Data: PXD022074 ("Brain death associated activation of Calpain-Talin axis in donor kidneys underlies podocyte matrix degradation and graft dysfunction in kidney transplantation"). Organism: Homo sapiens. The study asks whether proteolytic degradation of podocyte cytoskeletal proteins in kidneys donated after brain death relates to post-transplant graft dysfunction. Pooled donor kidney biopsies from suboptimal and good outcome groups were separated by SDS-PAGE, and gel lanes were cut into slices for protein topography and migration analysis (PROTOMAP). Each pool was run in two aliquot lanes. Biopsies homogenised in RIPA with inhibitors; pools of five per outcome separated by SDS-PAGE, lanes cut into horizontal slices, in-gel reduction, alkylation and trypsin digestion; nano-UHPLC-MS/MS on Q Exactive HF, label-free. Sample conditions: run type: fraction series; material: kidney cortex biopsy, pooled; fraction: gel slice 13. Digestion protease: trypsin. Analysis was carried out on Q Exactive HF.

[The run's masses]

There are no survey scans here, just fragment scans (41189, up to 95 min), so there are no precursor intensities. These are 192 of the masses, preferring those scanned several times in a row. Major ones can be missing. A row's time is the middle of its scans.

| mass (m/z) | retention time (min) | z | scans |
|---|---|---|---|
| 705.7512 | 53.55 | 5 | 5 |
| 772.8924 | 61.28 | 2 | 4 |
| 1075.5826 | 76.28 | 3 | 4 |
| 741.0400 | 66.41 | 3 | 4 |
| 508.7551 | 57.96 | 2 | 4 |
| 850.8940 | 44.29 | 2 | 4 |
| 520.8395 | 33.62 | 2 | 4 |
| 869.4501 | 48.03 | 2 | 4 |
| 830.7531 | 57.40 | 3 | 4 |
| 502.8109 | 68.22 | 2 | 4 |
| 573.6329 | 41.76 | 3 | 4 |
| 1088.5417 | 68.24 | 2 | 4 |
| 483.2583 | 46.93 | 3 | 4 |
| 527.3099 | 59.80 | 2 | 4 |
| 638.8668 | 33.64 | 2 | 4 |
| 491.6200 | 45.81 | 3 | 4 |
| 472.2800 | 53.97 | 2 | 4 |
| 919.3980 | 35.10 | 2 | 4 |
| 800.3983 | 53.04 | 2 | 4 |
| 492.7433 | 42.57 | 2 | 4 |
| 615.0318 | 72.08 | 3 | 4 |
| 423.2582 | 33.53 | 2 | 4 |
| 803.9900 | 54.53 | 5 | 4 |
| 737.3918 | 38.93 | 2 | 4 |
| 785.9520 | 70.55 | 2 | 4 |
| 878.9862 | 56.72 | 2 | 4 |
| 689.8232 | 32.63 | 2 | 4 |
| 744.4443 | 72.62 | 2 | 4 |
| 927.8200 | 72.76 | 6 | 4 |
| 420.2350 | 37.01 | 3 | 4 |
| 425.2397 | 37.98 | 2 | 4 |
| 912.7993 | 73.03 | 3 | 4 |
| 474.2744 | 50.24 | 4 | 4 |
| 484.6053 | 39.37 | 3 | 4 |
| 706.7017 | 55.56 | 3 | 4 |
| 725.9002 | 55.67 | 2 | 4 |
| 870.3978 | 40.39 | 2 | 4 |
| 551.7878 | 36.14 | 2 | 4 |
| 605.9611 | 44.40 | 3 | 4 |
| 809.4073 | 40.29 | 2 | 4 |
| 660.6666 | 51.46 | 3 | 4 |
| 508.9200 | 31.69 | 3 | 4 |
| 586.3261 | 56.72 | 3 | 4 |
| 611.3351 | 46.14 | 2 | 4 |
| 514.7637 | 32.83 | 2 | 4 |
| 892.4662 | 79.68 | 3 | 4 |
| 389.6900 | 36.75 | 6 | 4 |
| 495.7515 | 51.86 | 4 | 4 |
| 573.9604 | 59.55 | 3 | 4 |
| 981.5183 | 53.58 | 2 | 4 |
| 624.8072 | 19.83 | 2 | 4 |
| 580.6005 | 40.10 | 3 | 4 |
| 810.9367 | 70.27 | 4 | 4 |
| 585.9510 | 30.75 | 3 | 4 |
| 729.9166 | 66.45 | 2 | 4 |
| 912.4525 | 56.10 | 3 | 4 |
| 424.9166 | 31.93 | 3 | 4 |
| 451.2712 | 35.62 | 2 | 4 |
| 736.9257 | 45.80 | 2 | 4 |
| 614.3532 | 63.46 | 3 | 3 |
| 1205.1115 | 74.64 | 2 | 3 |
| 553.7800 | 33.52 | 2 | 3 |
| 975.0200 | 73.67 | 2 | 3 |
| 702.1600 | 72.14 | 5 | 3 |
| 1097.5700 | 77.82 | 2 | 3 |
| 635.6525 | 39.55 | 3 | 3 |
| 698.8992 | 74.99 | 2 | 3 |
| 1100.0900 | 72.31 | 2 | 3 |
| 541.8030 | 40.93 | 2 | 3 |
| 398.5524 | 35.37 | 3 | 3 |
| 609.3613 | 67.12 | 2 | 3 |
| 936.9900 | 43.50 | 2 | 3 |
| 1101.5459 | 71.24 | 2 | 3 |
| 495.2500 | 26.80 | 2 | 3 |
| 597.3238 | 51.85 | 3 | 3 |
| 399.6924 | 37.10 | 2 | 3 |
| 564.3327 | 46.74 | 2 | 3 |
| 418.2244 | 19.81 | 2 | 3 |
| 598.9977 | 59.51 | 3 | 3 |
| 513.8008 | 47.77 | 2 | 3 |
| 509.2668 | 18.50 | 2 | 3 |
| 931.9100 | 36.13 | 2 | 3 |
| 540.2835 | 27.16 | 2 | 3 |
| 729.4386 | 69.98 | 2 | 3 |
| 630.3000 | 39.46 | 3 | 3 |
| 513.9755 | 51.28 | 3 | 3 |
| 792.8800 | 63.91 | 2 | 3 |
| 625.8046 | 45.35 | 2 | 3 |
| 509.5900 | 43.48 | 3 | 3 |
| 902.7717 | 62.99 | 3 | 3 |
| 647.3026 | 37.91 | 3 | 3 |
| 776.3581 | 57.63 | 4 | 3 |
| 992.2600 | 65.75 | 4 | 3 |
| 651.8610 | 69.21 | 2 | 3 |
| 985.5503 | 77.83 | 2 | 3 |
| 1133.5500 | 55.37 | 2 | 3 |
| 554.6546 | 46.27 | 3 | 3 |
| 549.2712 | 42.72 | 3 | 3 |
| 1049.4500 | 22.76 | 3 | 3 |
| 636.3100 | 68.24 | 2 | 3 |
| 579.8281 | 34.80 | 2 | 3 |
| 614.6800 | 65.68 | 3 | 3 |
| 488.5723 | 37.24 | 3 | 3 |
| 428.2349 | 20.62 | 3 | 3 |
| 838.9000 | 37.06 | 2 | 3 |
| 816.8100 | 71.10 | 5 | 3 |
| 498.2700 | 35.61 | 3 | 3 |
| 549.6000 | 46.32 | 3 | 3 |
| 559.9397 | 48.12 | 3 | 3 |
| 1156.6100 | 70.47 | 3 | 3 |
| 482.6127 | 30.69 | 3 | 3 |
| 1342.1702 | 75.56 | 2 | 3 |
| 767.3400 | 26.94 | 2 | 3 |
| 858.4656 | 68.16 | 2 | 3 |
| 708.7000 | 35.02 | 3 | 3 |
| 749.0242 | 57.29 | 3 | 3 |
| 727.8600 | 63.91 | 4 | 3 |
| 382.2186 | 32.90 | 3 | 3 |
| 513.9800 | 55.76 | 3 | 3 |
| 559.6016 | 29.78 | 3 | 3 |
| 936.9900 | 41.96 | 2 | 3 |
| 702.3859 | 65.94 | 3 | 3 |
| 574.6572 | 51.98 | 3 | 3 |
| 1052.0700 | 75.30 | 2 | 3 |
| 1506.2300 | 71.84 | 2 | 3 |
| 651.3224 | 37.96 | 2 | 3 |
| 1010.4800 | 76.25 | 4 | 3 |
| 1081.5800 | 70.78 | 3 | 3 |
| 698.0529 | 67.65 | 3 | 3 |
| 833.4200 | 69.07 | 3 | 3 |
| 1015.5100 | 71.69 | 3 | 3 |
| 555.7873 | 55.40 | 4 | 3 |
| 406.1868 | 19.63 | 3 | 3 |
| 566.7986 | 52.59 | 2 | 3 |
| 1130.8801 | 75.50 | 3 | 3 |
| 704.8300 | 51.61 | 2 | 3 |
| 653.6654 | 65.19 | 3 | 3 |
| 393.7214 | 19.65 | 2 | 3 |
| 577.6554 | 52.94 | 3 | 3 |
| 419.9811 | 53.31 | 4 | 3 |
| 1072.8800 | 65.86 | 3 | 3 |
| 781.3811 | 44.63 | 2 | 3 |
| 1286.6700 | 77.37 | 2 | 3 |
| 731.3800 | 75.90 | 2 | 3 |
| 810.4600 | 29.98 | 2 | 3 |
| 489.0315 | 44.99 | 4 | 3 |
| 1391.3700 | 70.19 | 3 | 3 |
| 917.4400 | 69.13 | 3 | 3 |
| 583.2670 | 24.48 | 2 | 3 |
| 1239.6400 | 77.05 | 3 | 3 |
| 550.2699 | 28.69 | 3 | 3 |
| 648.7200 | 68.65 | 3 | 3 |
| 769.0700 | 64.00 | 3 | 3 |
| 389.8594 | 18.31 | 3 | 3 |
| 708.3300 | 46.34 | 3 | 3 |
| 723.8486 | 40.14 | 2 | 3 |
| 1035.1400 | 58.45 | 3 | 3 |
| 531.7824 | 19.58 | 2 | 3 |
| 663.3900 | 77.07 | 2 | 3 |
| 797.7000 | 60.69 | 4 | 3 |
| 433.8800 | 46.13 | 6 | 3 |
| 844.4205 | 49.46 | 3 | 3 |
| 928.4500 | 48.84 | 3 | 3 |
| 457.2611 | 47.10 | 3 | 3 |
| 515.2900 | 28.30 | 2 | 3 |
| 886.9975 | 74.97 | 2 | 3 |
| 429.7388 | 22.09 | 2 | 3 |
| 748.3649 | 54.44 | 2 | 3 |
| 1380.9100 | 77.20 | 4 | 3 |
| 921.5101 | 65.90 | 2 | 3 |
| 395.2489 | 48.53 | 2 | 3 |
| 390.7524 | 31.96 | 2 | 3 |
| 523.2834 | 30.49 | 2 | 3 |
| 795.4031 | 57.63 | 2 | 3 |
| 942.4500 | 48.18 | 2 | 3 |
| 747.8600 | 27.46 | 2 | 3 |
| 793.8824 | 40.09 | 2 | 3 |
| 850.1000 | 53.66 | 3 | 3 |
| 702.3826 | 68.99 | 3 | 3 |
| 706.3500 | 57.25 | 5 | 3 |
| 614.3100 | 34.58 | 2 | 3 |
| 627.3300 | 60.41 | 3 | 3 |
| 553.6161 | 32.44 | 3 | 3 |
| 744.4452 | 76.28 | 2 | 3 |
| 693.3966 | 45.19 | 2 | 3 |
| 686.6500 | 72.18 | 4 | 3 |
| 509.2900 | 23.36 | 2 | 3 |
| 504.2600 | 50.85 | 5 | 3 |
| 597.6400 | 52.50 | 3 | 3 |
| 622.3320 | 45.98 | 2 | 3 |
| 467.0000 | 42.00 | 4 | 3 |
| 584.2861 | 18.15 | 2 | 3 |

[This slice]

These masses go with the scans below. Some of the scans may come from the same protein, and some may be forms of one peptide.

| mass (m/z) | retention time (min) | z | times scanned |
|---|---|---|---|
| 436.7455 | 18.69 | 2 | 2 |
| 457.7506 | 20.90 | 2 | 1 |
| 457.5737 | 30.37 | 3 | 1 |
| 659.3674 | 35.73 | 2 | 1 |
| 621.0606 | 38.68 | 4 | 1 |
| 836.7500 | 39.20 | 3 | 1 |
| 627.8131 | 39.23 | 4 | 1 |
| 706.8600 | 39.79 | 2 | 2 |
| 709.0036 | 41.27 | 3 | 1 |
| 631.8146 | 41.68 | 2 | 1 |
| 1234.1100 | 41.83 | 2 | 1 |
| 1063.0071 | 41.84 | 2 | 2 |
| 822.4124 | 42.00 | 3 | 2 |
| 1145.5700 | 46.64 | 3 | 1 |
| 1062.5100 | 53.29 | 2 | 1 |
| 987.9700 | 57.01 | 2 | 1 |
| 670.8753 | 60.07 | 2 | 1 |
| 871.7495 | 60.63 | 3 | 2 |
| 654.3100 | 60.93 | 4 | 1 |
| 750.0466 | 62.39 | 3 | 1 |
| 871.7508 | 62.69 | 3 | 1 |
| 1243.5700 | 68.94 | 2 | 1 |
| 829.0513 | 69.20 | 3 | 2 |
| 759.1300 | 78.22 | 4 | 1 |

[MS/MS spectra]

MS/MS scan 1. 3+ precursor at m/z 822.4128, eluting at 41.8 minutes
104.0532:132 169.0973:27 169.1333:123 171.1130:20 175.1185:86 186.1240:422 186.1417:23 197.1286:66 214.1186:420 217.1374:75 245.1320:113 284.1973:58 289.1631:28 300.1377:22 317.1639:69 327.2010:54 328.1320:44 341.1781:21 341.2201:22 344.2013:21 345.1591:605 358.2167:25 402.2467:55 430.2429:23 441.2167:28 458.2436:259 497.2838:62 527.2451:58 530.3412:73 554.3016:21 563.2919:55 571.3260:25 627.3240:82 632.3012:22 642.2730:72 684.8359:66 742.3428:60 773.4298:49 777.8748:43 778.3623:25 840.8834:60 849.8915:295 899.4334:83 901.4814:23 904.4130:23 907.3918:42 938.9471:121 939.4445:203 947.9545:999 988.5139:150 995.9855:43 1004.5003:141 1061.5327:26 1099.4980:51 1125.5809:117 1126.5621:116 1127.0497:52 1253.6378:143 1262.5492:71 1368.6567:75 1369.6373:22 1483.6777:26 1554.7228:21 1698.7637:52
Suggested sequence: NVMLLPVGSADDGAHSQNEKLNR, almost certain, 99%
Protein: Cytosolic non-specific dipeptidase (CNDP2, Q96KP4)
What each peak is:
- Imm-M, 104.0532
- internal PV-28, 169.1333
- y1, 175.1185
- a2, 186.1240
- internal PV, 197.1286
- b2, 214.1186
- internal ML-28, 217.1374
- internal ML, 245.1320
- y2, 289.1631
- a3, 317.1639
- b3-17, 328.1320
- internal VML, 344.2013
- b3, 345.1591
- internal MLL, 358.2167
- y3, 402.2467
- b4-17, 441.2167
- b4, 458.2436
- internal PVGSAD, 527.2451
- y4, 530.3412
- b5-17, 554.3016
- y9^2, 563.2919
- b5, 571.3260
- y11^2, 627.3240
- y12^2, 684.8359
- y13^2, 742.3428
- y6, 773.4298
- y14^2, 777.8748
- y16-18^2, 840.8834
- y16^2, 849.8915
- y17^2, 899.4334
- y7, 901.4814
- y18-18^2, 938.9471
- y18-17^2, 939.4445
- y18^2, 947.9545
- y8, 988.5139
- y19-17^2, 995.9855
- y19^2, 1004.5003
- y9, 1125.5809
- y21^2, 1126.5621
- y11, 1253.6378
- y12, 1368.6567
- y13, 1483.6777
- y14, 1554.7228
- y16, 1698.7637

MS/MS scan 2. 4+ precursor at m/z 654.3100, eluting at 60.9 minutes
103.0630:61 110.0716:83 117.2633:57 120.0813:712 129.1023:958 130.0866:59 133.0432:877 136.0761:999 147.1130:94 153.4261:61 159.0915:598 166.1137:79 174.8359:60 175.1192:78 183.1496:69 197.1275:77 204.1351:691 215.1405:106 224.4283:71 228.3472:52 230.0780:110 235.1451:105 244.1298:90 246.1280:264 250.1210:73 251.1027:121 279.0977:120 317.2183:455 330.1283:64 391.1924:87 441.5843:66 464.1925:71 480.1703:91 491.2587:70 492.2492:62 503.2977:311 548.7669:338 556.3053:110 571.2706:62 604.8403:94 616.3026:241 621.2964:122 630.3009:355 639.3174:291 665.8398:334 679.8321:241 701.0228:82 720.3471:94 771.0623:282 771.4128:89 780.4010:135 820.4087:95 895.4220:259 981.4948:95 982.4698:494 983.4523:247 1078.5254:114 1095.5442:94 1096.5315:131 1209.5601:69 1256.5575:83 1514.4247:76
Suggested sequence: KDTFFKDVDYVC(cam)ISDNYWLGK via the M+1 peak, highly likely, 90%
Protein: Cytosolic non-specific dipeptidase (CNDP2, Q96KP4)
What each peak is:
- Imm-F, 120.0813
- y1-18, 129.1023
- y1-17, 130.0866
- Imm-C(cam), 133.0432
- Imm-Y, 136.0761
- y1, 147.1130
- Imm-W, 159.0915
- y2, 204.1351
- internal DN, 230.0780
- b2, 244.1298
- internal DY-28, 251.1027
- internal DY, 279.0977
- y3, 317.2183
- internal DVD, 330.1283
- internal NYW, 464.1925
- internal SDNY, 480.1703
- b8^2, 491.2587
- b4, 492.2492
- y4, 503.2977
- b9^2, 548.7669
- b5-18, 621.2964
- b10^2, 630.3009
- b5, 639.3174
- b11^2, 679.8321
- y6, 780.4010
- y7, 895.4220
- b8, 981.4948
- y8, 982.4698
- b9-18, 1078.5254
- y9, 1095.5442
- b9, 1096.5315

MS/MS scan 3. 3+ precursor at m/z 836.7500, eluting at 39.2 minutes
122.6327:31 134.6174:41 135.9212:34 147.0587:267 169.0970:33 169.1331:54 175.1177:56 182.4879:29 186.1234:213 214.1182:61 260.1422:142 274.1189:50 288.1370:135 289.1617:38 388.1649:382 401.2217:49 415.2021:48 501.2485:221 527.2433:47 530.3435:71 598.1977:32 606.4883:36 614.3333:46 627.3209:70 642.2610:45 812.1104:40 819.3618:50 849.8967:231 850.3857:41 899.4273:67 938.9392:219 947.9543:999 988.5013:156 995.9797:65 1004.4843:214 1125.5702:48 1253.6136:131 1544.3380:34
Against scan 1, the neutral mass is about 43.01 Da heavier. Recurring here: that scan's y8, y9, y11, y11^2, y16^2, y17^2, y18^2 and y19^2. Moved by the same mass: scan 1's b3 to 388.1649, b4 to 501.2485, b5 to 614.3333.
Suggested sequence: (carb)-NVMLLPVGSADDGAHSQNEKLNR, more likely than not, 75% / other, less likely, 25%
Protein: Cytosolic non-specific dipeptidase (CNDP2, Q96KP4), if the peptide is right
What each peak is:
- y1, 175.1177
- y2, 289.1617
- b3, 388.1649
- b4, 501.2485
- internal PVGSAD, 527.2433
- y4, 530.3435
- b5, 614.3333
- y11^2, 627.3209
- y16^2, 849.8967
- y17^2, 899.4273
- y18-18^2, 938.9392
- y18^2, 947.9543
- y8, 988.5013
- y19-17^2, 995.9797
- y19^2, 1004.4843
- y9, 1125.5702
- y11, 1253.6136

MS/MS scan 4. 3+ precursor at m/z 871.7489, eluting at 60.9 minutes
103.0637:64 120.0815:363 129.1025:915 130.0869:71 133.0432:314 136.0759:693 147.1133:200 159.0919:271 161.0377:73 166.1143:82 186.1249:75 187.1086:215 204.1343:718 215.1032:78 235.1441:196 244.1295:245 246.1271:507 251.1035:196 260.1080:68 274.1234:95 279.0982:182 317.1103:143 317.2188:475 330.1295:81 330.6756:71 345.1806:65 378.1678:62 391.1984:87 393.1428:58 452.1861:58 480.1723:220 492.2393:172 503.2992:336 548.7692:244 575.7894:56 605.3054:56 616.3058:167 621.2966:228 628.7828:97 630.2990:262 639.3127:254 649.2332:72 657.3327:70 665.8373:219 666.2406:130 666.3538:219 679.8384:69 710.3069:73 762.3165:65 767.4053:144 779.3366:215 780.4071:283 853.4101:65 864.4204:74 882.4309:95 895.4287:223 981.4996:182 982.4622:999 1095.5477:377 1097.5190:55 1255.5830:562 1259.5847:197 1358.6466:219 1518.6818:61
Suggested sequence: KDTFFKDVDYVC(cam)ISDNYWLGK, almost certain, 99%
Protein: Cytosolic non-specific dipeptidase (CNDP2, Q96KP4)
What each peak is:
- Imm-F, 120.0815
- y1-18, 129.1025
- y1-17, 130.0869
- Imm-C(cam), 133.0432
- Imm-Y, 136.0759
- y1, 147.1133
- Imm-W, 159.0919
- y2-18, 186.1249
- y2-17, 187.1086
- y2, 204.1343
- internal DV, 215.1032
- b2, 244.1295
- internal C(cam)I-28, 246.1271
- internal DY-28, 251.1035
- internal VC(cam), 260.1080
- internal C(cam)I, 274.1234
- internal DY, 279.0982
- internal SDN, 317.1103
- y3, 317.2188
- internal DVD, 330.1295
- b3, 345.1806
- internal VDY, 378.1678
- internal FKD, 391.1984
- internal DNY, 393.1428
- internal SDNY, 480.1723
- b4, 492.2393
- y4, 503.2992
- b9^2, 548.7692
- b5-18, 621.2966
- b10^2, 630.2990
- b5, 639.3127
- y5, 666.3538
- b11^2, 679.8384
- b6, 767.4053
- y6, 780.4071
- b7-18, 864.4204
- b7, 882.4309
- y7, 895.4287
- b8, 981.4996
- y8, 982.4622
- y9, 1095.5477
- y10, 1255.5830
- b10, 1259.5847
- b11, 1358.6466
- b12, 1518.6818

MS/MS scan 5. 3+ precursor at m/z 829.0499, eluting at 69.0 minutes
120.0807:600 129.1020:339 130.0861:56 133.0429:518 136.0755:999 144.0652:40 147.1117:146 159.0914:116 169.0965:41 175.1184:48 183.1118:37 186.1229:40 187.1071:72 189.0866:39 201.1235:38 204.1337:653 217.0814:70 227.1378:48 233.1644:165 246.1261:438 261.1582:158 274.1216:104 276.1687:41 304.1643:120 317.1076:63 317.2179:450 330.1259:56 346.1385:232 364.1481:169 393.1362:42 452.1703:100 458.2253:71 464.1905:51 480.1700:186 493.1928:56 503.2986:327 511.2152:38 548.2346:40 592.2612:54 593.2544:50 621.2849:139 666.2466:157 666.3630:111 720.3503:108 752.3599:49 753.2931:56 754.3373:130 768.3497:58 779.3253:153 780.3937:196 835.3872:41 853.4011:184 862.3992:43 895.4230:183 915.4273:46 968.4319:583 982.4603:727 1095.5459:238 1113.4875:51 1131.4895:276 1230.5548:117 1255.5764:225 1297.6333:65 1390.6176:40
Relative to scan 4, this peptide measures about 128.10 Da lighter. Shared peaks include scan 4's y3, y4, y5, y6, y7, y8, y9 and y10. Moved by the same mass: scan 4's b3 to 217.0814 (b2 here), b4 to 364.1481 (b3 here), b5 to 511.2152 (b4 here), b7 to 754.3373 (b6 here), b8 to 853.4011 (b7 here).
Suggested sequence: DTFFKDVDYVC(cam)ISDNYWLGK, almost certain, 99%
Protein: Cytosolic non-specific dipeptidase (CNDP2, Q96KP4)
What each peak is:
- Imm-F, 120.0807
- y1-18, 129.1020
- y1-17, 130.0861
- Imm-C(cam), 133.0429
- Imm-Y, 136.0755
- y1, 147.1117
- Imm-W, 159.0914
- internal IS-18, 183.1118
- y2-18, 186.1229
- y2-17, 187.1071
- a2, 189.0866
- internal IS, 201.1235
- y2, 204.1337
- b2, 217.0814
- internal C(cam)I-28, 246.1261
- internal C(cam)I, 274.1216
- internal FK, 276.1687
- internal SDN, 317.1076
- y3, 317.2179
- internal DVD, 330.1259
- b3-18, 346.1385
- b3, 364.1481
- internal DNY, 393.1362
- internal KDVD, 458.2253
- internal NYW, 464.1905
- internal SDNY, 480.1700
- internal DVDY, 493.1928
- y4, 503.2986
- b4, 511.2152
- y5, 666.3630
- b12^2, 752.3599
- b6, 754.3373
- y6, 780.3937
- b7-18, 835.3872
- b7, 853.4011
- y7, 895.4230
- b8, 968.4319
- y8, 982.4603
- y9, 1095.5459
- b9-18, 1113.4875
- b9, 1131.4895
- b10, 1230.5548
- y10, 1255.5764
- b11, 1390.6176

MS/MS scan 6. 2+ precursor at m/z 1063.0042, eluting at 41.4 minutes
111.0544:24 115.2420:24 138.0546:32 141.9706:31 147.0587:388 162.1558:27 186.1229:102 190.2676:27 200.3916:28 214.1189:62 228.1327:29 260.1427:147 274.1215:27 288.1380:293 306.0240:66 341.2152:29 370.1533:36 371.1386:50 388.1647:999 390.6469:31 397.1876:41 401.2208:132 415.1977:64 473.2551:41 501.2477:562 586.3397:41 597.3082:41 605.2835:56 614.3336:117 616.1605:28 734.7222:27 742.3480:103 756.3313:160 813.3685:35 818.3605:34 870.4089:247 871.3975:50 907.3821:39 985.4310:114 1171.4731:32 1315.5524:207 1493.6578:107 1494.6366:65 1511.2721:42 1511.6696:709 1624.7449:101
Suggested sequence: none found

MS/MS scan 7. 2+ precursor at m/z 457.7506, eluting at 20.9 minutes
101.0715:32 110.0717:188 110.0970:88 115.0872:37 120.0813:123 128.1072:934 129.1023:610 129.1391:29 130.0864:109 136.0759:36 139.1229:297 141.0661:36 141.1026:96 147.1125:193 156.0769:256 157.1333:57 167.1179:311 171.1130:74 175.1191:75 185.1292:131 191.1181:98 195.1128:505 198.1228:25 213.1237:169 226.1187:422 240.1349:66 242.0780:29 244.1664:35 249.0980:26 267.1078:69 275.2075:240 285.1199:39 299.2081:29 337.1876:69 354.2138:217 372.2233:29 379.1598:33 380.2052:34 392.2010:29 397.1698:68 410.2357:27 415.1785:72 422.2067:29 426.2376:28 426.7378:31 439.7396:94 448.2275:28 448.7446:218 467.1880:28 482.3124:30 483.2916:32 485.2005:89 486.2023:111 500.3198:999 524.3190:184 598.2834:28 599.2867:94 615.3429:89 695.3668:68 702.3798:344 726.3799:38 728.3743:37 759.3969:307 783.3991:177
Suggested sequence: (ac)-LGSDPQKK, highly likely, 85% / other, less likely, 15%
Protein: Cytosolic non-specific dipeptidase (CNDP2, Q96KP4)
What each peak is:
- Imm-Q, 101.0715
- a1, 128.1072
- y1-18, 129.1023
- y1-17, 130.0864
- y1, 147.1125
- a2, 185.1292
- b2-18, 195.1128
- internal PQ-28, 198.1228
- b2, 213.1237
- internal PQ, 226.1187
- y2, 275.2075
- internal PQK, 354.2138
- y7^2, 380.2052
- b4-18, 397.1698
- b4, 415.1785
- p-18^2, 448.7446
- y4-17, 483.2916
- y4, 500.3198
- y5, 615.3429
- y6, 702.3798
- y7, 759.3969

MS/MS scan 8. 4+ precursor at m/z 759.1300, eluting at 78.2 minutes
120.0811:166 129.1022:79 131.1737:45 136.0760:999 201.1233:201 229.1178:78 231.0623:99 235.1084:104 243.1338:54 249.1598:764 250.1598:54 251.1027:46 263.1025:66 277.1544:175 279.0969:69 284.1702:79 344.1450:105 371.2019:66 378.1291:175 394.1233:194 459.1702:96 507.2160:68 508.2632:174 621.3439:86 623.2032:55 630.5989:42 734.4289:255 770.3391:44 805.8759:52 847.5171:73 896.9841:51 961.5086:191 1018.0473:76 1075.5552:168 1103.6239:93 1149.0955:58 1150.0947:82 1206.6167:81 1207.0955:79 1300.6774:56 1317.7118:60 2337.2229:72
Suggested sequence: LYDDIDFDIEEFAKDVGAQILLHSHK via the M+2 peak, almost certain, 99%
Protein: Cytosolic non-specific dipeptidase (CNDP2, Q96KP4)
What each peak is:
- Imm-F, 120.0811
- y1-18, 129.1022
- Imm-Y, 136.0760
- internal DI-28, 201.1233
- internal DI, 229.1178
- internal DD, 231.0623
- internal DF-28, 235.1084
- internal IE, 243.1338
- a2, 249.1598
- internal YD-28, 251.1027
- internal DF, 263.1025
- b2, 277.1544
- internal YD, 279.0969
- y2, 284.1702
- internal DDI, 344.1450
- y3, 371.2019
- internal DFD, 378.1291
- internal YDD, 394.1233
- internal DDID, 459.1702
- b4, 507.2160
- y4, 508.2632
- y5, 621.3439
- y6, 734.4289
- y7, 847.5171
- y16^2, 896.9841
- y17^2, 961.5086
- y18^2, 1018.0473
- y19^2, 1075.5552
- y10, 1103.6239
- y20^2, 1149.0955
- y21^2, 1206.6167
- y12-17, 1300.6774
- y12, 1317.7118

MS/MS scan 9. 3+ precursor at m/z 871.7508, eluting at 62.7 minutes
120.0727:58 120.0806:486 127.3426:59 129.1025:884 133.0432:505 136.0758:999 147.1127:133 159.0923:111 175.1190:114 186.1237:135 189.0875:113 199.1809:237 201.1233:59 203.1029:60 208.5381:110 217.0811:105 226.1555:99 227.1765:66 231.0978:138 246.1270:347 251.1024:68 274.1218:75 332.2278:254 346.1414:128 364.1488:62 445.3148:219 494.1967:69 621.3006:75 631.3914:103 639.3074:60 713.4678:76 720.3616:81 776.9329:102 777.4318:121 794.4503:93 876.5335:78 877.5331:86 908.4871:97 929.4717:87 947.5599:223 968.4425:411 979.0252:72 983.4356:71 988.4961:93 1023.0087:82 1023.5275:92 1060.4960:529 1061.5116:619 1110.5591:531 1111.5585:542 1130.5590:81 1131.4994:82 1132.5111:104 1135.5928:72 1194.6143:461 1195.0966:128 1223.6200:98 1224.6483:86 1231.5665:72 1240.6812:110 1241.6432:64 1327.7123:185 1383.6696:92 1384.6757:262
Compared with scan 5, this peptide measures about 128.10 Da heavier. Shared peaks include scan 5's b2, b3, b8, b9 and y1. Moved by the same mass: that scan's b4 to 639.3074 (b5 here), y2 to 332.2278 (y3 here), y3 to 445.3148 (y4 here), y4 to 631.3914 (y5 here), y5 to 794.4503 (y6 here).
Suggested sequence: DTFFKDVDYVC(cam)ISDNYWLGKK, almost certain, 98%
Protein: Cytosolic non-specific dipeptidase (CNDP2, Q96KP4)
What each peak is:
- Imm-F, 120.0806
- y1-18, 129.1025
- Imm-C(cam), 133.0432
- Imm-Y, 136.0758
- y1, 147.1127
- Imm-W, 159.0923
- a2, 189.0875
- b2, 217.0811
- y3, 332.2278
- b3-18, 346.1414
- b3, 364.1488
- y4, 445.3148
- b5-18, 621.3006
- y5, 631.3914
- b5, 639.3074
- y6-17, 777.4318
- y6, 794.4503
- y7, 908.4871
- b8, 968.4425
- y8, 1023.5275
- y9, 1110.5591
- y9 M+1, 1111.5585
- b9, 1131.4994
- b18-18^2, 1132.5111
- y10, 1223.6200
- y11, 1383.6696

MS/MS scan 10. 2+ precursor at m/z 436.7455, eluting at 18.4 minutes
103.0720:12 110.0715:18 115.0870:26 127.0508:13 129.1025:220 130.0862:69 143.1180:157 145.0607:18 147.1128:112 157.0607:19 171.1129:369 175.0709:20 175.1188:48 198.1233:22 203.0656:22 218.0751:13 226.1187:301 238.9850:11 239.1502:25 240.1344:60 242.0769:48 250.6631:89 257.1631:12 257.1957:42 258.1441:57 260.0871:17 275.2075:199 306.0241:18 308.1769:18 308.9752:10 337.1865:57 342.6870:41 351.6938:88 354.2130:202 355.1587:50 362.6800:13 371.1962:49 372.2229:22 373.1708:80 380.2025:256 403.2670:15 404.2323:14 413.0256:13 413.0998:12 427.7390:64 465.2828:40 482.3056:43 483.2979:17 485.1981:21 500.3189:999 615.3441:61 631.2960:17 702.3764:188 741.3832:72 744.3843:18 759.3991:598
Relative to scan 7, the neutral mass is about 42.01 Da lighter. The peaks in common include scan 7's y1, y2, y4, y5, y6, y7 and y7^2. Shifted by that mass: scan 7's b2 to 171.1129, b4 to 373.1708.
Suggested sequence: LGSDPQKK, almost certain, 99%
Protein: Cytosolic non-specific dipeptidase (CNDP2, Q96KP4)
What each peak is:
- internal GS-18, 127.0508
- y1-18, 129.1025
- y1-17, 130.0862
- a2, 143.1180
- internal GS, 145.0607
- y1, 147.1128
- b2, 171.1129
- internal SD-28, 175.0709
- internal PQ-28, 198.1233
- internal SD, 203.0656
- internal PQ, 226.1187
- b3-18, 240.1344
- internal GSD-18, 242.0769
- y4^2, 250.6631
- internal QK, 257.1631
- y2-18, 257.1957
- b3, 258.1441
- internal GSD, 260.0871
- y2, 275.2075
- y5^2, 308.1769
- y6-18^2, 342.6870
- y6^2, 351.6938
- internal PQK, 354.2130
- b4-18, 355.1587
- y7-18^2, 371.1962
- b4, 373.1708
- y7^2, 380.2025
- y3, 403.2670
- p-18^2, 427.7390
- y4-18, 482.3056
- y4-17, 483.2979
- y4, 500.3189
- y5, 615.3441
- y6, 702.3764
- y7-18, 741.3832
- y7, 759.3991

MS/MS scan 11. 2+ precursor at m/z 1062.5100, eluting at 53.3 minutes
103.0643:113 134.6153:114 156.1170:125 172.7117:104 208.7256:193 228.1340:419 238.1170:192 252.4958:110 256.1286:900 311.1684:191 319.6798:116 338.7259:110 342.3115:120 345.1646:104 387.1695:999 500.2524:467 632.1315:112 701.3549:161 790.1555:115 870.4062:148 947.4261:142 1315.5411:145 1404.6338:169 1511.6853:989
Suggested sequence: (ac)-NVMLLPVGSADDGAHSQNEK, about even, 40% / other, about even, 60%
Protein: Cytosolic non-specific dipeptidase (CNDP2, Q96KP4), if the peptide is right
What each peak is:
- a2, 228.1340
- b2-18, 238.1170
- b2, 256.1286
- b3, 387.1695
- b4, 500.2524
- y8, 870.4062
- y13, 1315.5411

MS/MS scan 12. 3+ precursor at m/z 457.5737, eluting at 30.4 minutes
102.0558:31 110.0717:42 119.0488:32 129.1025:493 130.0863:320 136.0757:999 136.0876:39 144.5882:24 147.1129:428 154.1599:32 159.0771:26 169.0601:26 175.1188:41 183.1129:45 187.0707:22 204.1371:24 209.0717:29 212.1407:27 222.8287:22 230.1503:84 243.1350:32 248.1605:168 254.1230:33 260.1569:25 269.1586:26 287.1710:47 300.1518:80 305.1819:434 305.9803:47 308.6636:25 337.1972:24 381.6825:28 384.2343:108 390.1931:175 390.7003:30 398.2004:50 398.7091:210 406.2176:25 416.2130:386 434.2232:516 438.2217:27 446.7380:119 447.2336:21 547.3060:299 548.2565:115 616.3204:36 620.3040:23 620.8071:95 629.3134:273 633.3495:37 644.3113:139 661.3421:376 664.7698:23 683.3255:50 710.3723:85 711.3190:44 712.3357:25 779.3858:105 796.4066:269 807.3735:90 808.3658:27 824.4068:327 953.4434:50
Suggested sequence: LNRYNYIEGTK, almost certain, 99%
Protein: Cytosolic non-specific dipeptidase (CNDP2, Q96KP4)
What each peak is:
- Imm-E, 102.0558
- y1-18, 129.1025
- y1-17, 130.0863
- Imm-Y, 136.0757
- y1, 147.1129
- internal GT, 159.0771
- internal EG-18, 169.0601
- internal EG, 187.0707
- y2-18, 230.1503
- internal IE, 243.1350
- y2, 248.1605
- y3-18, 287.1710
- y3, 305.1819
- b3, 384.2343
- y4-18, 416.2130
- y4, 434.2232
- internal NRYN, 548.2565
- y10-18^2, 620.3040
- y10-17^2, 620.8071
- y10^2, 629.3134
- a5, 633.3495
- b5-17, 644.3113
- b5, 661.3421
- y6, 710.3723
- a6, 796.4066
- b6-17, 807.3735
- b6, 824.4068

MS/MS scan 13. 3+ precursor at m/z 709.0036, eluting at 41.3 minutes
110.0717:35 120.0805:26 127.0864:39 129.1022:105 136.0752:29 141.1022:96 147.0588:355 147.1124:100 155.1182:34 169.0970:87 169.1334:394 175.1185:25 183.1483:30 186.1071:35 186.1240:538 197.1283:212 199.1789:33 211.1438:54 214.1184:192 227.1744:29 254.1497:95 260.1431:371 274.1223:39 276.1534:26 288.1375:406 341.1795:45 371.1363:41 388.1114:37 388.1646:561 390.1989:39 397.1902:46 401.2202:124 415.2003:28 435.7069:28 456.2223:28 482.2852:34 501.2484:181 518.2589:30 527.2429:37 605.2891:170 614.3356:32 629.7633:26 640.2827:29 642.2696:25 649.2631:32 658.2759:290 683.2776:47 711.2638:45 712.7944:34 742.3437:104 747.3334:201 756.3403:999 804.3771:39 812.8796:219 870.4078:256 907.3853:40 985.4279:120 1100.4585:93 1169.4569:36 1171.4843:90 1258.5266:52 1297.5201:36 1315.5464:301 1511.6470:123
Suggested sequence: no peptide assigned

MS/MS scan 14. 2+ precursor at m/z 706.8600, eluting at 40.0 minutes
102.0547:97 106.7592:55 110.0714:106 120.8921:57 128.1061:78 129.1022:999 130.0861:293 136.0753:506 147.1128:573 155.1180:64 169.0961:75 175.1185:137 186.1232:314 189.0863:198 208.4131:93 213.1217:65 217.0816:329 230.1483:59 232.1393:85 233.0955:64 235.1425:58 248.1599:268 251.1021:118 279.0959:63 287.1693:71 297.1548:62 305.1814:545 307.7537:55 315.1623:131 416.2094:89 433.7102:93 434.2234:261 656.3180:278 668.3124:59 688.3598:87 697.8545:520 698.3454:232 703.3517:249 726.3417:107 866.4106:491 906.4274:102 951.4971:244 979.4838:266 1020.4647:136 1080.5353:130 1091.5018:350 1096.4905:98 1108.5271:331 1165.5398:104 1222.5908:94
Compared with scan 12, the neutral mass is about 42.01 Da heavier. Recurring here: that scan's y1, y2, y3 and y4. Moved by the same mass: that scan's b5 to 703.3517, b6 to 866.4106.
Suggested sequence: (ac)-LNRYNYIEGTK, more likely than not, 80% / other, less likely, 20%
Protein: Cytosolic non-specific dipeptidase (CNDP2, Q96KP4), if the peptide is right
What each peak is:
- Imm-E, 102.0547
- a1, 128.1061
- y1-18, 129.1022
- y1-17, 130.0861
- Imm-Y, 136.0753
- y1, 147.1128
- y2-18, 230.1483
- y2, 248.1599
- y3-18, 287.1693
- y3, 305.1814
- y4-18, 416.2094
- b6^2, 433.7102
- y4, 434.2234
- p-18^2, 697.8545
- p-17^2, 698.3454
- b5, 703.3517
- b6, 866.4106
- a7, 951.4971
- b7, 979.4838
- b8-17, 1091.5018
- b8, 1108.5271

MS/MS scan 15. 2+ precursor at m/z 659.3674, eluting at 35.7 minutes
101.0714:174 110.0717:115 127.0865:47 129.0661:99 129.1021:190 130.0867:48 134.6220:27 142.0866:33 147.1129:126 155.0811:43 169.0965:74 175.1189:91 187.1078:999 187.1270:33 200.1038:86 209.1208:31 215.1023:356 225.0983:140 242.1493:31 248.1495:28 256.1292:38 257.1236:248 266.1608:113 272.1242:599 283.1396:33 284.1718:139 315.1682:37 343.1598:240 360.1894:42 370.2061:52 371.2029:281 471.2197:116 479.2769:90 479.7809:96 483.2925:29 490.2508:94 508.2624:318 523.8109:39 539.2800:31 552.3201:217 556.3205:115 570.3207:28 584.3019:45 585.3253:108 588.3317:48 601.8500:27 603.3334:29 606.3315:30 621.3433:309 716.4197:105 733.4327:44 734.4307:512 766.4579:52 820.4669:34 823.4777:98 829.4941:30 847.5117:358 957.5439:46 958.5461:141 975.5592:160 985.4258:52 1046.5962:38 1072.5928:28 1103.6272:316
Suggested sequence: DVGAQILLHSHK, almost certain, 99%
Protein: Cytosolic non-specific dipeptidase (CNDP2, Q96KP4)
What each peak is:
- Imm-Q, 101.0714
- Imm-H, 110.0717
- internal GA, 129.0661
- y1-18, 129.1021
- y1-17, 130.0867
- y1, 147.1129
- a2, 187.1078
- internal AQ, 200.1038
- b2, 215.1023
- internal HS, 225.0983
- internal QI, 242.1493
- internal GAQ, 257.1236
- y2-18, 266.1608
- b3, 272.1242
- y2, 284.1718
- a4, 315.1682
- b4, 343.1598
- internal GAQI, 370.2061
- y3, 371.2029
- b5, 471.2197
- y8-18^2, 479.2769
- y8-17^2, 479.7809
- y4-18, 490.2508
- y4, 508.2624
- y9^2, 523.8109
- y10^2, 552.3201
- b6, 584.3019
- y11^2, 601.8500
- y5-18, 603.3334
- y5, 621.3433
- y6-18, 716.4197
- y6, 734.4307
- y7-18, 829.4941
- y7, 847.5117
- y8-17, 958.5461
- y8, 975.5592
- y9, 1046.5962
- y10, 1103.6272

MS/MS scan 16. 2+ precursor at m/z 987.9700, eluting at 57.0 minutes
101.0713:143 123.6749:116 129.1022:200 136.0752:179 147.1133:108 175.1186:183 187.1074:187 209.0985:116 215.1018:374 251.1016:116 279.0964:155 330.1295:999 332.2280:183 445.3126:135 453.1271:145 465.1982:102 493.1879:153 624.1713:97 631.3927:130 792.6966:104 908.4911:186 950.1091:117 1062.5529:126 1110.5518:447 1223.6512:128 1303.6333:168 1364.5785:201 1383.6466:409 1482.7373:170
Compared with scan 9, the neutral mass is about 638.31 Da lighter. The peaks in common include scan 9's y1, y3, y4, y5, y7, y9 and y11. Moved by the same mass: scan 9's b8 to 330.1295 (b3 here), b9 to 493.1879 (b4 here).
Suggested sequence: DVDYVC(cam)ISDNYWLGKK, almost certain, 99%
Protein: Cytosolic non-specific dipeptidase (CNDP2, Q96KP4)
What each peak is:
- y1-18, 129.1022
- Imm-Y, 136.0752
- y1, 147.1133
- a2, 187.1074
- b2, 215.1018
- internal DY-28, 251.1016
- internal DY, 279.0964
- b3, 330.1295
- y3, 332.2280
- y4, 445.3126
- a4, 465.1982
- b4, 493.1879
- y5, 631.3927
- y7, 908.4911
- y9, 1110.5518
- y10, 1223.6512
- y11, 1383.6466
- y12, 1482.7373

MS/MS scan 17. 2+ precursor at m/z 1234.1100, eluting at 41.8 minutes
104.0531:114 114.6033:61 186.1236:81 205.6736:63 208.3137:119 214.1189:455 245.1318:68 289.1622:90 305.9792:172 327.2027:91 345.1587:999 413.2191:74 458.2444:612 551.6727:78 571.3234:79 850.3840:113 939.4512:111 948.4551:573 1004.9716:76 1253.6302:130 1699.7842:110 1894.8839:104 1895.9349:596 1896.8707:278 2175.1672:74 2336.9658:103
Suggested sequence: NVMLLPVGSADDGAHSQNEKLNR via the M+2 peak, about even, 45% / NVMLLPVGSADDGAHSQN(deam)EKLNR via the M+1 peak, less likely, 35% / NVMLLPVGSADDGAHSQ(deam)NEKLNR via the M+1 peak, less likely, 10% / other, less likely, 10%
Either deamidation, or the instrument picked a heavier isotope.
Protein: Cytosolic non-specific dipeptidase (CNDP2, Q96KP4)
What each peak is for the leading candidate:
- Imm-M, 104.0531
- a2, 186.1236
- b2, 214.1189
- internal ML, 245.1318
- y2, 289.1622
- b3, 345.1587
- b4, 458.2444
- b5, 571.3234
- y18-17^2, 939.4512
- y11, 1253.6302
- y18, 1894.8839

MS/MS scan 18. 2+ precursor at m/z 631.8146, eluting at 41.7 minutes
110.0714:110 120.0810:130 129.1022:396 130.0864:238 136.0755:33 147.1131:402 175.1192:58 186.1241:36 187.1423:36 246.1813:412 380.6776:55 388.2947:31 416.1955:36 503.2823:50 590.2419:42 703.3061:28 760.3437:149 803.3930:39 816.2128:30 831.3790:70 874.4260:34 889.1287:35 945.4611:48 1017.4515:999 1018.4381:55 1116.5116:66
Suggested sequence: (ac)-RMMEVAAADVK, about even, 50% / other, about even, 50%
Protein: Cytosolic non-specific dipeptidase (CNDP2, Q96KP4), if the peptide is right
What each peak is:
- y1-18, 129.1022
- y1-17, 130.0864
- y1, 147.1131
- y2, 246.1813
- b6^2, 380.6776
- b7^2, 416.1955
- y5, 503.2823
- b4, 590.2419
- b6, 760.3437
- a7, 803.3930
- b7, 831.3790
- b9, 1017.4515
- b10, 1116.5116

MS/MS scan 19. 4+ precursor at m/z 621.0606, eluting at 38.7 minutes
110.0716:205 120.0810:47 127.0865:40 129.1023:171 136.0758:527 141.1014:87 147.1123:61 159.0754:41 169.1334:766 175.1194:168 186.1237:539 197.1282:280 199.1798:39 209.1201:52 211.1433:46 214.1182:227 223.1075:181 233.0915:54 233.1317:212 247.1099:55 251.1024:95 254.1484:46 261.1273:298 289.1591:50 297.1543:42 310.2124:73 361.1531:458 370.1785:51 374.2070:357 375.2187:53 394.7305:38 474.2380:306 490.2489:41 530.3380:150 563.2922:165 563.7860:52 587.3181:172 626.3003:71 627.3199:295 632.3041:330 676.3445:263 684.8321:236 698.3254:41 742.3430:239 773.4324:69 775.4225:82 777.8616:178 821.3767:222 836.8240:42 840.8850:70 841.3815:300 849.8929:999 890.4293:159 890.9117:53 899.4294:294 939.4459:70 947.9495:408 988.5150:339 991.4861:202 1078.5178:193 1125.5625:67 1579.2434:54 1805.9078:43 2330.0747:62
Against scan 1, the neutral mass is about 16.00 Da heavier. The peaks in common include scan 1's y9^2, y11^2, y12^2, y13^2, y14^2, y16^2, y17^2 and y18^2. Moved by the same mass: that scan's b3 to 361.1531, b4 to 474.2380, b5 to 587.3181.
Suggested sequence: NVM(ox)LLPVGSADDGAHSQNEKLNR, almost certain, 99%
Protein: Cytosolic non-specific dipeptidase (CNDP2, Q96KP4)
What each peak is:
- Imm-H, 110.0716
- internal SA, 159.0754
- internal PV-28, 169.1334
- y1, 175.1194
- a2, 186.1237
- internal PV, 197.1282
- internal LP, 211.1433
- b2, 214.1182
- internal M(ox)L-28, 233.1317
- internal VM(ox), 247.1099
- internal PVG, 254.1484
- internal M(ox)L, 261.1273
- y2, 289.1591
- b3-64, 297.1543
- internal LPV, 310.2124
- b3, 361.1531
- internal M(ox)LL, 374.2070
- b4, 474.2380
- y4, 530.3380
- y9^2, 563.2922
- b5, 587.3181
- y11^2, 627.3199
- y18^3, 632.3041
- y12^2, 684.8321
- y13^2, 742.3430
- y6, 773.4324
- y14^2, 777.8616
- y15^2, 821.3767
- y16-18^2, 840.8850
- y16-17^2, 841.3815
- y16^2, 849.8929
- y17-18^2, 890.4293
- y17-17^2, 890.9117
- y17^2, 899.4294
- y18-17^2, 939.4459
- y18^2, 947.9495
- y8, 988.5150
- y9, 1125.5625
Probable co-eluting peptide: YSTDVSVDEVK/2 at m/z 621.30, with y1 147.1123, b2 251.1024, y4 490.2489, y7 775.4225, y9 991.4861, y10 1078.5178

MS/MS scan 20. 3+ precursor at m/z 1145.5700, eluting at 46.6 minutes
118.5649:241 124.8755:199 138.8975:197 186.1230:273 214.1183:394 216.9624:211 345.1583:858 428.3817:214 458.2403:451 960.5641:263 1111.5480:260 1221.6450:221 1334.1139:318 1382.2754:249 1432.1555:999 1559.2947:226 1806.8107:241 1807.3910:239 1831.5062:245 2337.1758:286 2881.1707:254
Suggested sequence: NVMLLPVGSADDGAHSQNEKLNRYNYIEGTK via the M+1 peak, about even, 60% / other, about even, 40%
Protein: Cytosolic non-specific dipeptidase (CNDP2, Q96KP4), if the peptide is right
What each peak is:
- a2, 186.1230
- b2, 214.1183
- b3, 345.1583
- b4, 458.2403
- y19^2, 1111.5480
- y24^2, 1334.1139
- y26^2, 1432.1555
- b18, 1806.8107

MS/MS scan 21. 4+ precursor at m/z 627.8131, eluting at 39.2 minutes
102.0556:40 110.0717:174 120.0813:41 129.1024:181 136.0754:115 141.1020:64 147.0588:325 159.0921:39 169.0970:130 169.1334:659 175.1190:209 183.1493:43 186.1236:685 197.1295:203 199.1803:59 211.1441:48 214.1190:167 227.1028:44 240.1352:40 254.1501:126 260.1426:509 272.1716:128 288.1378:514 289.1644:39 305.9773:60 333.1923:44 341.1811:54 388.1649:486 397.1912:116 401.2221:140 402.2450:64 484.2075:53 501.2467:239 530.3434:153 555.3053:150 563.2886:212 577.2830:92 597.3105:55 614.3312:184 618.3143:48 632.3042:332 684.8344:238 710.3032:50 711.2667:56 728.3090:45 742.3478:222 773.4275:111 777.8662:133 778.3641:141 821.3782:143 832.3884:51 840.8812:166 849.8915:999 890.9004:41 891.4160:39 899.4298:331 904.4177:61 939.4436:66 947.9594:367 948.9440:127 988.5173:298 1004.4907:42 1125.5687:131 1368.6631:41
Suggested sequence: not identified

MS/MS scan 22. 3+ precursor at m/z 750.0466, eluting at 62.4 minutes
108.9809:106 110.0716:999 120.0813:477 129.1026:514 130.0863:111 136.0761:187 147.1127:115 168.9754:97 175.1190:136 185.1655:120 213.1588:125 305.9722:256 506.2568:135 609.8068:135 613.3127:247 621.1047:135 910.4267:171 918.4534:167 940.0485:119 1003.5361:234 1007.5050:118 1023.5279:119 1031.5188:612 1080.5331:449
Suggested sequence: (fo)-WRYPSLSLHGIEGAFSGSGAK, less likely, 20% / WRYPS(fo)LSLHGIEGAFSGSGAK, less likely, 10% / WRYPSLS(fo)LHGIEGAFSGSGAK, less likely, 10% / other, about even, 60%
The fragments leave the site open.
Protein: Cytosolic non-specific dipeptidase (CNDP2, Q96KP4), if the peptide is right
What each peak is for the leading candidate:
- Imm-H, 110.0716
- Imm-F, 120.0813
- y1-18, 129.1026
- y1-17, 130.0863
- Imm-Y, 136.0761
- y1, 147.1127
- y6, 506.2568
- b10^2, 613.3127
- y10, 910.4267
- b7, 918.4534
- a8, 1003.5361
- y11, 1023.5279
- b8, 1031.5188
- y12, 1080.5331

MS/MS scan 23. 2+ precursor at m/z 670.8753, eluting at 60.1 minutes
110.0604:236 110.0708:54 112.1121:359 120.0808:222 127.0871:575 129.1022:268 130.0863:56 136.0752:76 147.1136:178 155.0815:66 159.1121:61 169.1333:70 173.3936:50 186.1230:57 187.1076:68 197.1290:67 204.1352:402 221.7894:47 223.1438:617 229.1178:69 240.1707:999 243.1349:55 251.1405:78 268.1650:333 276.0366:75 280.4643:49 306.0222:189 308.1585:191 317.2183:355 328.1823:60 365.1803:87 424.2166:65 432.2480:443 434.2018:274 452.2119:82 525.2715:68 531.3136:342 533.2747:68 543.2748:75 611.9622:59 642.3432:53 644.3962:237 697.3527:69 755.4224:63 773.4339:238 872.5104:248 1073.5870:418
Suggested sequence: (+26)-QLGGSVELVDIGK, more likely than not, 75% / other, less likely, 25%
Protein: Cytosolic non-specific dipeptidase (CNDP2, Q96KP4), if the peptide is right
What each peak is:
- a1, 127.0871
- y1-18, 129.1022
- y1-17, 130.0863
- y1, 147.1136
- b1, 155.0815
- y2-18, 186.1230
- y2-17, 187.1076
- y2, 204.1352
- internal VE, 229.1178
- a2, 240.1707
- internal EL, 243.1349
- b2-17, 251.1405
- b2, 268.1650
- b3-17, 308.1585
- y3, 317.2183
- b4-17, 365.1803
- y4, 432.2480
- b5-17, 452.2119
- y5, 531.3136
- y6, 644.3962
- b7, 697.3527
- y7-18, 755.4224
- y7, 773.4339
- y8, 872.5104
- y11, 1073.5870

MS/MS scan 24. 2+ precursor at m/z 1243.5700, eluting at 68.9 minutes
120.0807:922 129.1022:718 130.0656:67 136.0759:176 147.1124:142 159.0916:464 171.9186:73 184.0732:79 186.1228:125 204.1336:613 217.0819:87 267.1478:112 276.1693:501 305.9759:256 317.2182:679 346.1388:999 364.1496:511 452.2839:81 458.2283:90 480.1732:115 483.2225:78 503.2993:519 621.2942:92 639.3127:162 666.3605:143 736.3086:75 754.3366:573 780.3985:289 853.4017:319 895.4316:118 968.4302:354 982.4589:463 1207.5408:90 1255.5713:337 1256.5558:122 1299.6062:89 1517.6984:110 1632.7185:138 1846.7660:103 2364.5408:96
Suggested sequence: DTFFKDVDYVC(cam)ISDNYWLGK via the M+1 peak, almost certain, 99%
Protein: Cytosolic non-specific dipeptidase (CNDP2, Q96KP4)
What each peak is:
- Imm-F, 120.0807
- y1-18, 129.1022
- Imm-Y, 136.0759
- y1, 147.1124
- Imm-W, 159.0916
- y2-18, 186.1228
- y2, 204.1336
- b2, 217.0819
- internal FK, 276.1693
- y3, 317.2182
- b3-18, 346.1388
- b3, 364.1496
- internal SDNY, 480.1732
- y4, 503.2993
- b5-18, 621.2942
- b5, 639.3127
- y5, 666.3605
- b6, 754.3366
- y6, 780.3985
- b7, 853.4017
- y7, 895.4316
- b8, 968.4302
- y8, 982.4589
- y10, 1255.5713
- y12, 1517.6984
- y13, 1632.7185

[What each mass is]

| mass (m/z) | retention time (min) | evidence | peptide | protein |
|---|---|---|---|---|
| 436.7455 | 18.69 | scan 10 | LGSDPQKK | CNDP2 |
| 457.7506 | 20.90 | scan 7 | (ac)-LGSDPQKK | CNDP2 |
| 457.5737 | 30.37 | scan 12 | LNRYNYIEGTK | CNDP2 |
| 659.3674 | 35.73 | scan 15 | DVGAQILLHSHK | CNDP2 |
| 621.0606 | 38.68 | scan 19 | NVM(ox)LLPVGSADDGAHSQNEKLNR | CNDP2 |
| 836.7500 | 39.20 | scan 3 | (carb)-NVMLLPVGSADDGAHSQNEKLNR (uncertain) | CNDP2, if the peptide is right |
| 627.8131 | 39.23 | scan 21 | unknown | - |
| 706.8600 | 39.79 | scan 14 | (ac)-LNRYNYIEGTK (uncertain) | CNDP2, if the peptide is right |
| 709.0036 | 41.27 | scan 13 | unknown | - |
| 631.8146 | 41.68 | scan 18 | (ac)-RMMEVAAADVK (only a guess) | CNDP2, if the peptide is right |
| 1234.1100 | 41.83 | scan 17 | NVMLLPVGSADDGAHSQNEKLNR via the M+2 peak (uncertain) | CNDP2 |
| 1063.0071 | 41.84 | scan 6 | unknown | - |
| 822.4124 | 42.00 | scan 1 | NVMLLPVGSADDGAHSQNEKLNR | CNDP2 |
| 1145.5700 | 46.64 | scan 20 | NVMLLPVGSADDGAHSQNEKLNRYNYIEGTK via the M+1 peak (uncertain) | CNDP2, if the peptide is right |
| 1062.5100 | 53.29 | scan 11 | (ac)-NVMLLPVGSADDGAHSQNEK (only a guess) | CNDP2, if the peptide is right |
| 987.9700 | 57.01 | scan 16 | DVDYVC(cam)ISDNYWLGKK | CNDP2 |
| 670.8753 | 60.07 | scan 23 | (+26)-QLGGSVELVDIGK (uncertain) | CNDP2, if the peptide is right |
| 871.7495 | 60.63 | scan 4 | KDTFFKDVDYVC(cam)ISDNYWLGK | CNDP2 |
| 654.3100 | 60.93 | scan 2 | KDTFFKDVDYVC(cam)ISDNYWLGK via the M+1 peak | CNDP2 |
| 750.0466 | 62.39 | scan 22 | (fo)-WRYPSLSLHGIEGAFSGSGAK (only a guess) | CNDP2, if the peptide is right |
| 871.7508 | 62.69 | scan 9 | DTFFKDVDYVC(cam)ISDNYWLGKK | CNDP2 |
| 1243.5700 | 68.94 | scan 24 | DTFFKDVDYVC(cam)ISDNYWLGK via the M+1 peak | CNDP2 |
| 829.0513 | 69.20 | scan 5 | DTFFKDVDYVC(cam)ISDNYWLGK | CNDP2 |
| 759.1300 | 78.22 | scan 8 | LYDDIDFDIEEFAKDVGAQILLHSHK via the M+2 peak | CNDP2 |

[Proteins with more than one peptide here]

- Scans 1, 2, 4, 5, 7, 8, 9, 10, 12, 15, 16, 17, 19 and 24: 9 peptides of Cytosolic non-specific dipeptidase (CNDP2, Q96KP4). These scans cover residues 85-92, 181-202, 276-301 and 431-461 of its 475 residues. Scans 3, 11, 14, 18, 20, 22 and 23 may belong here too.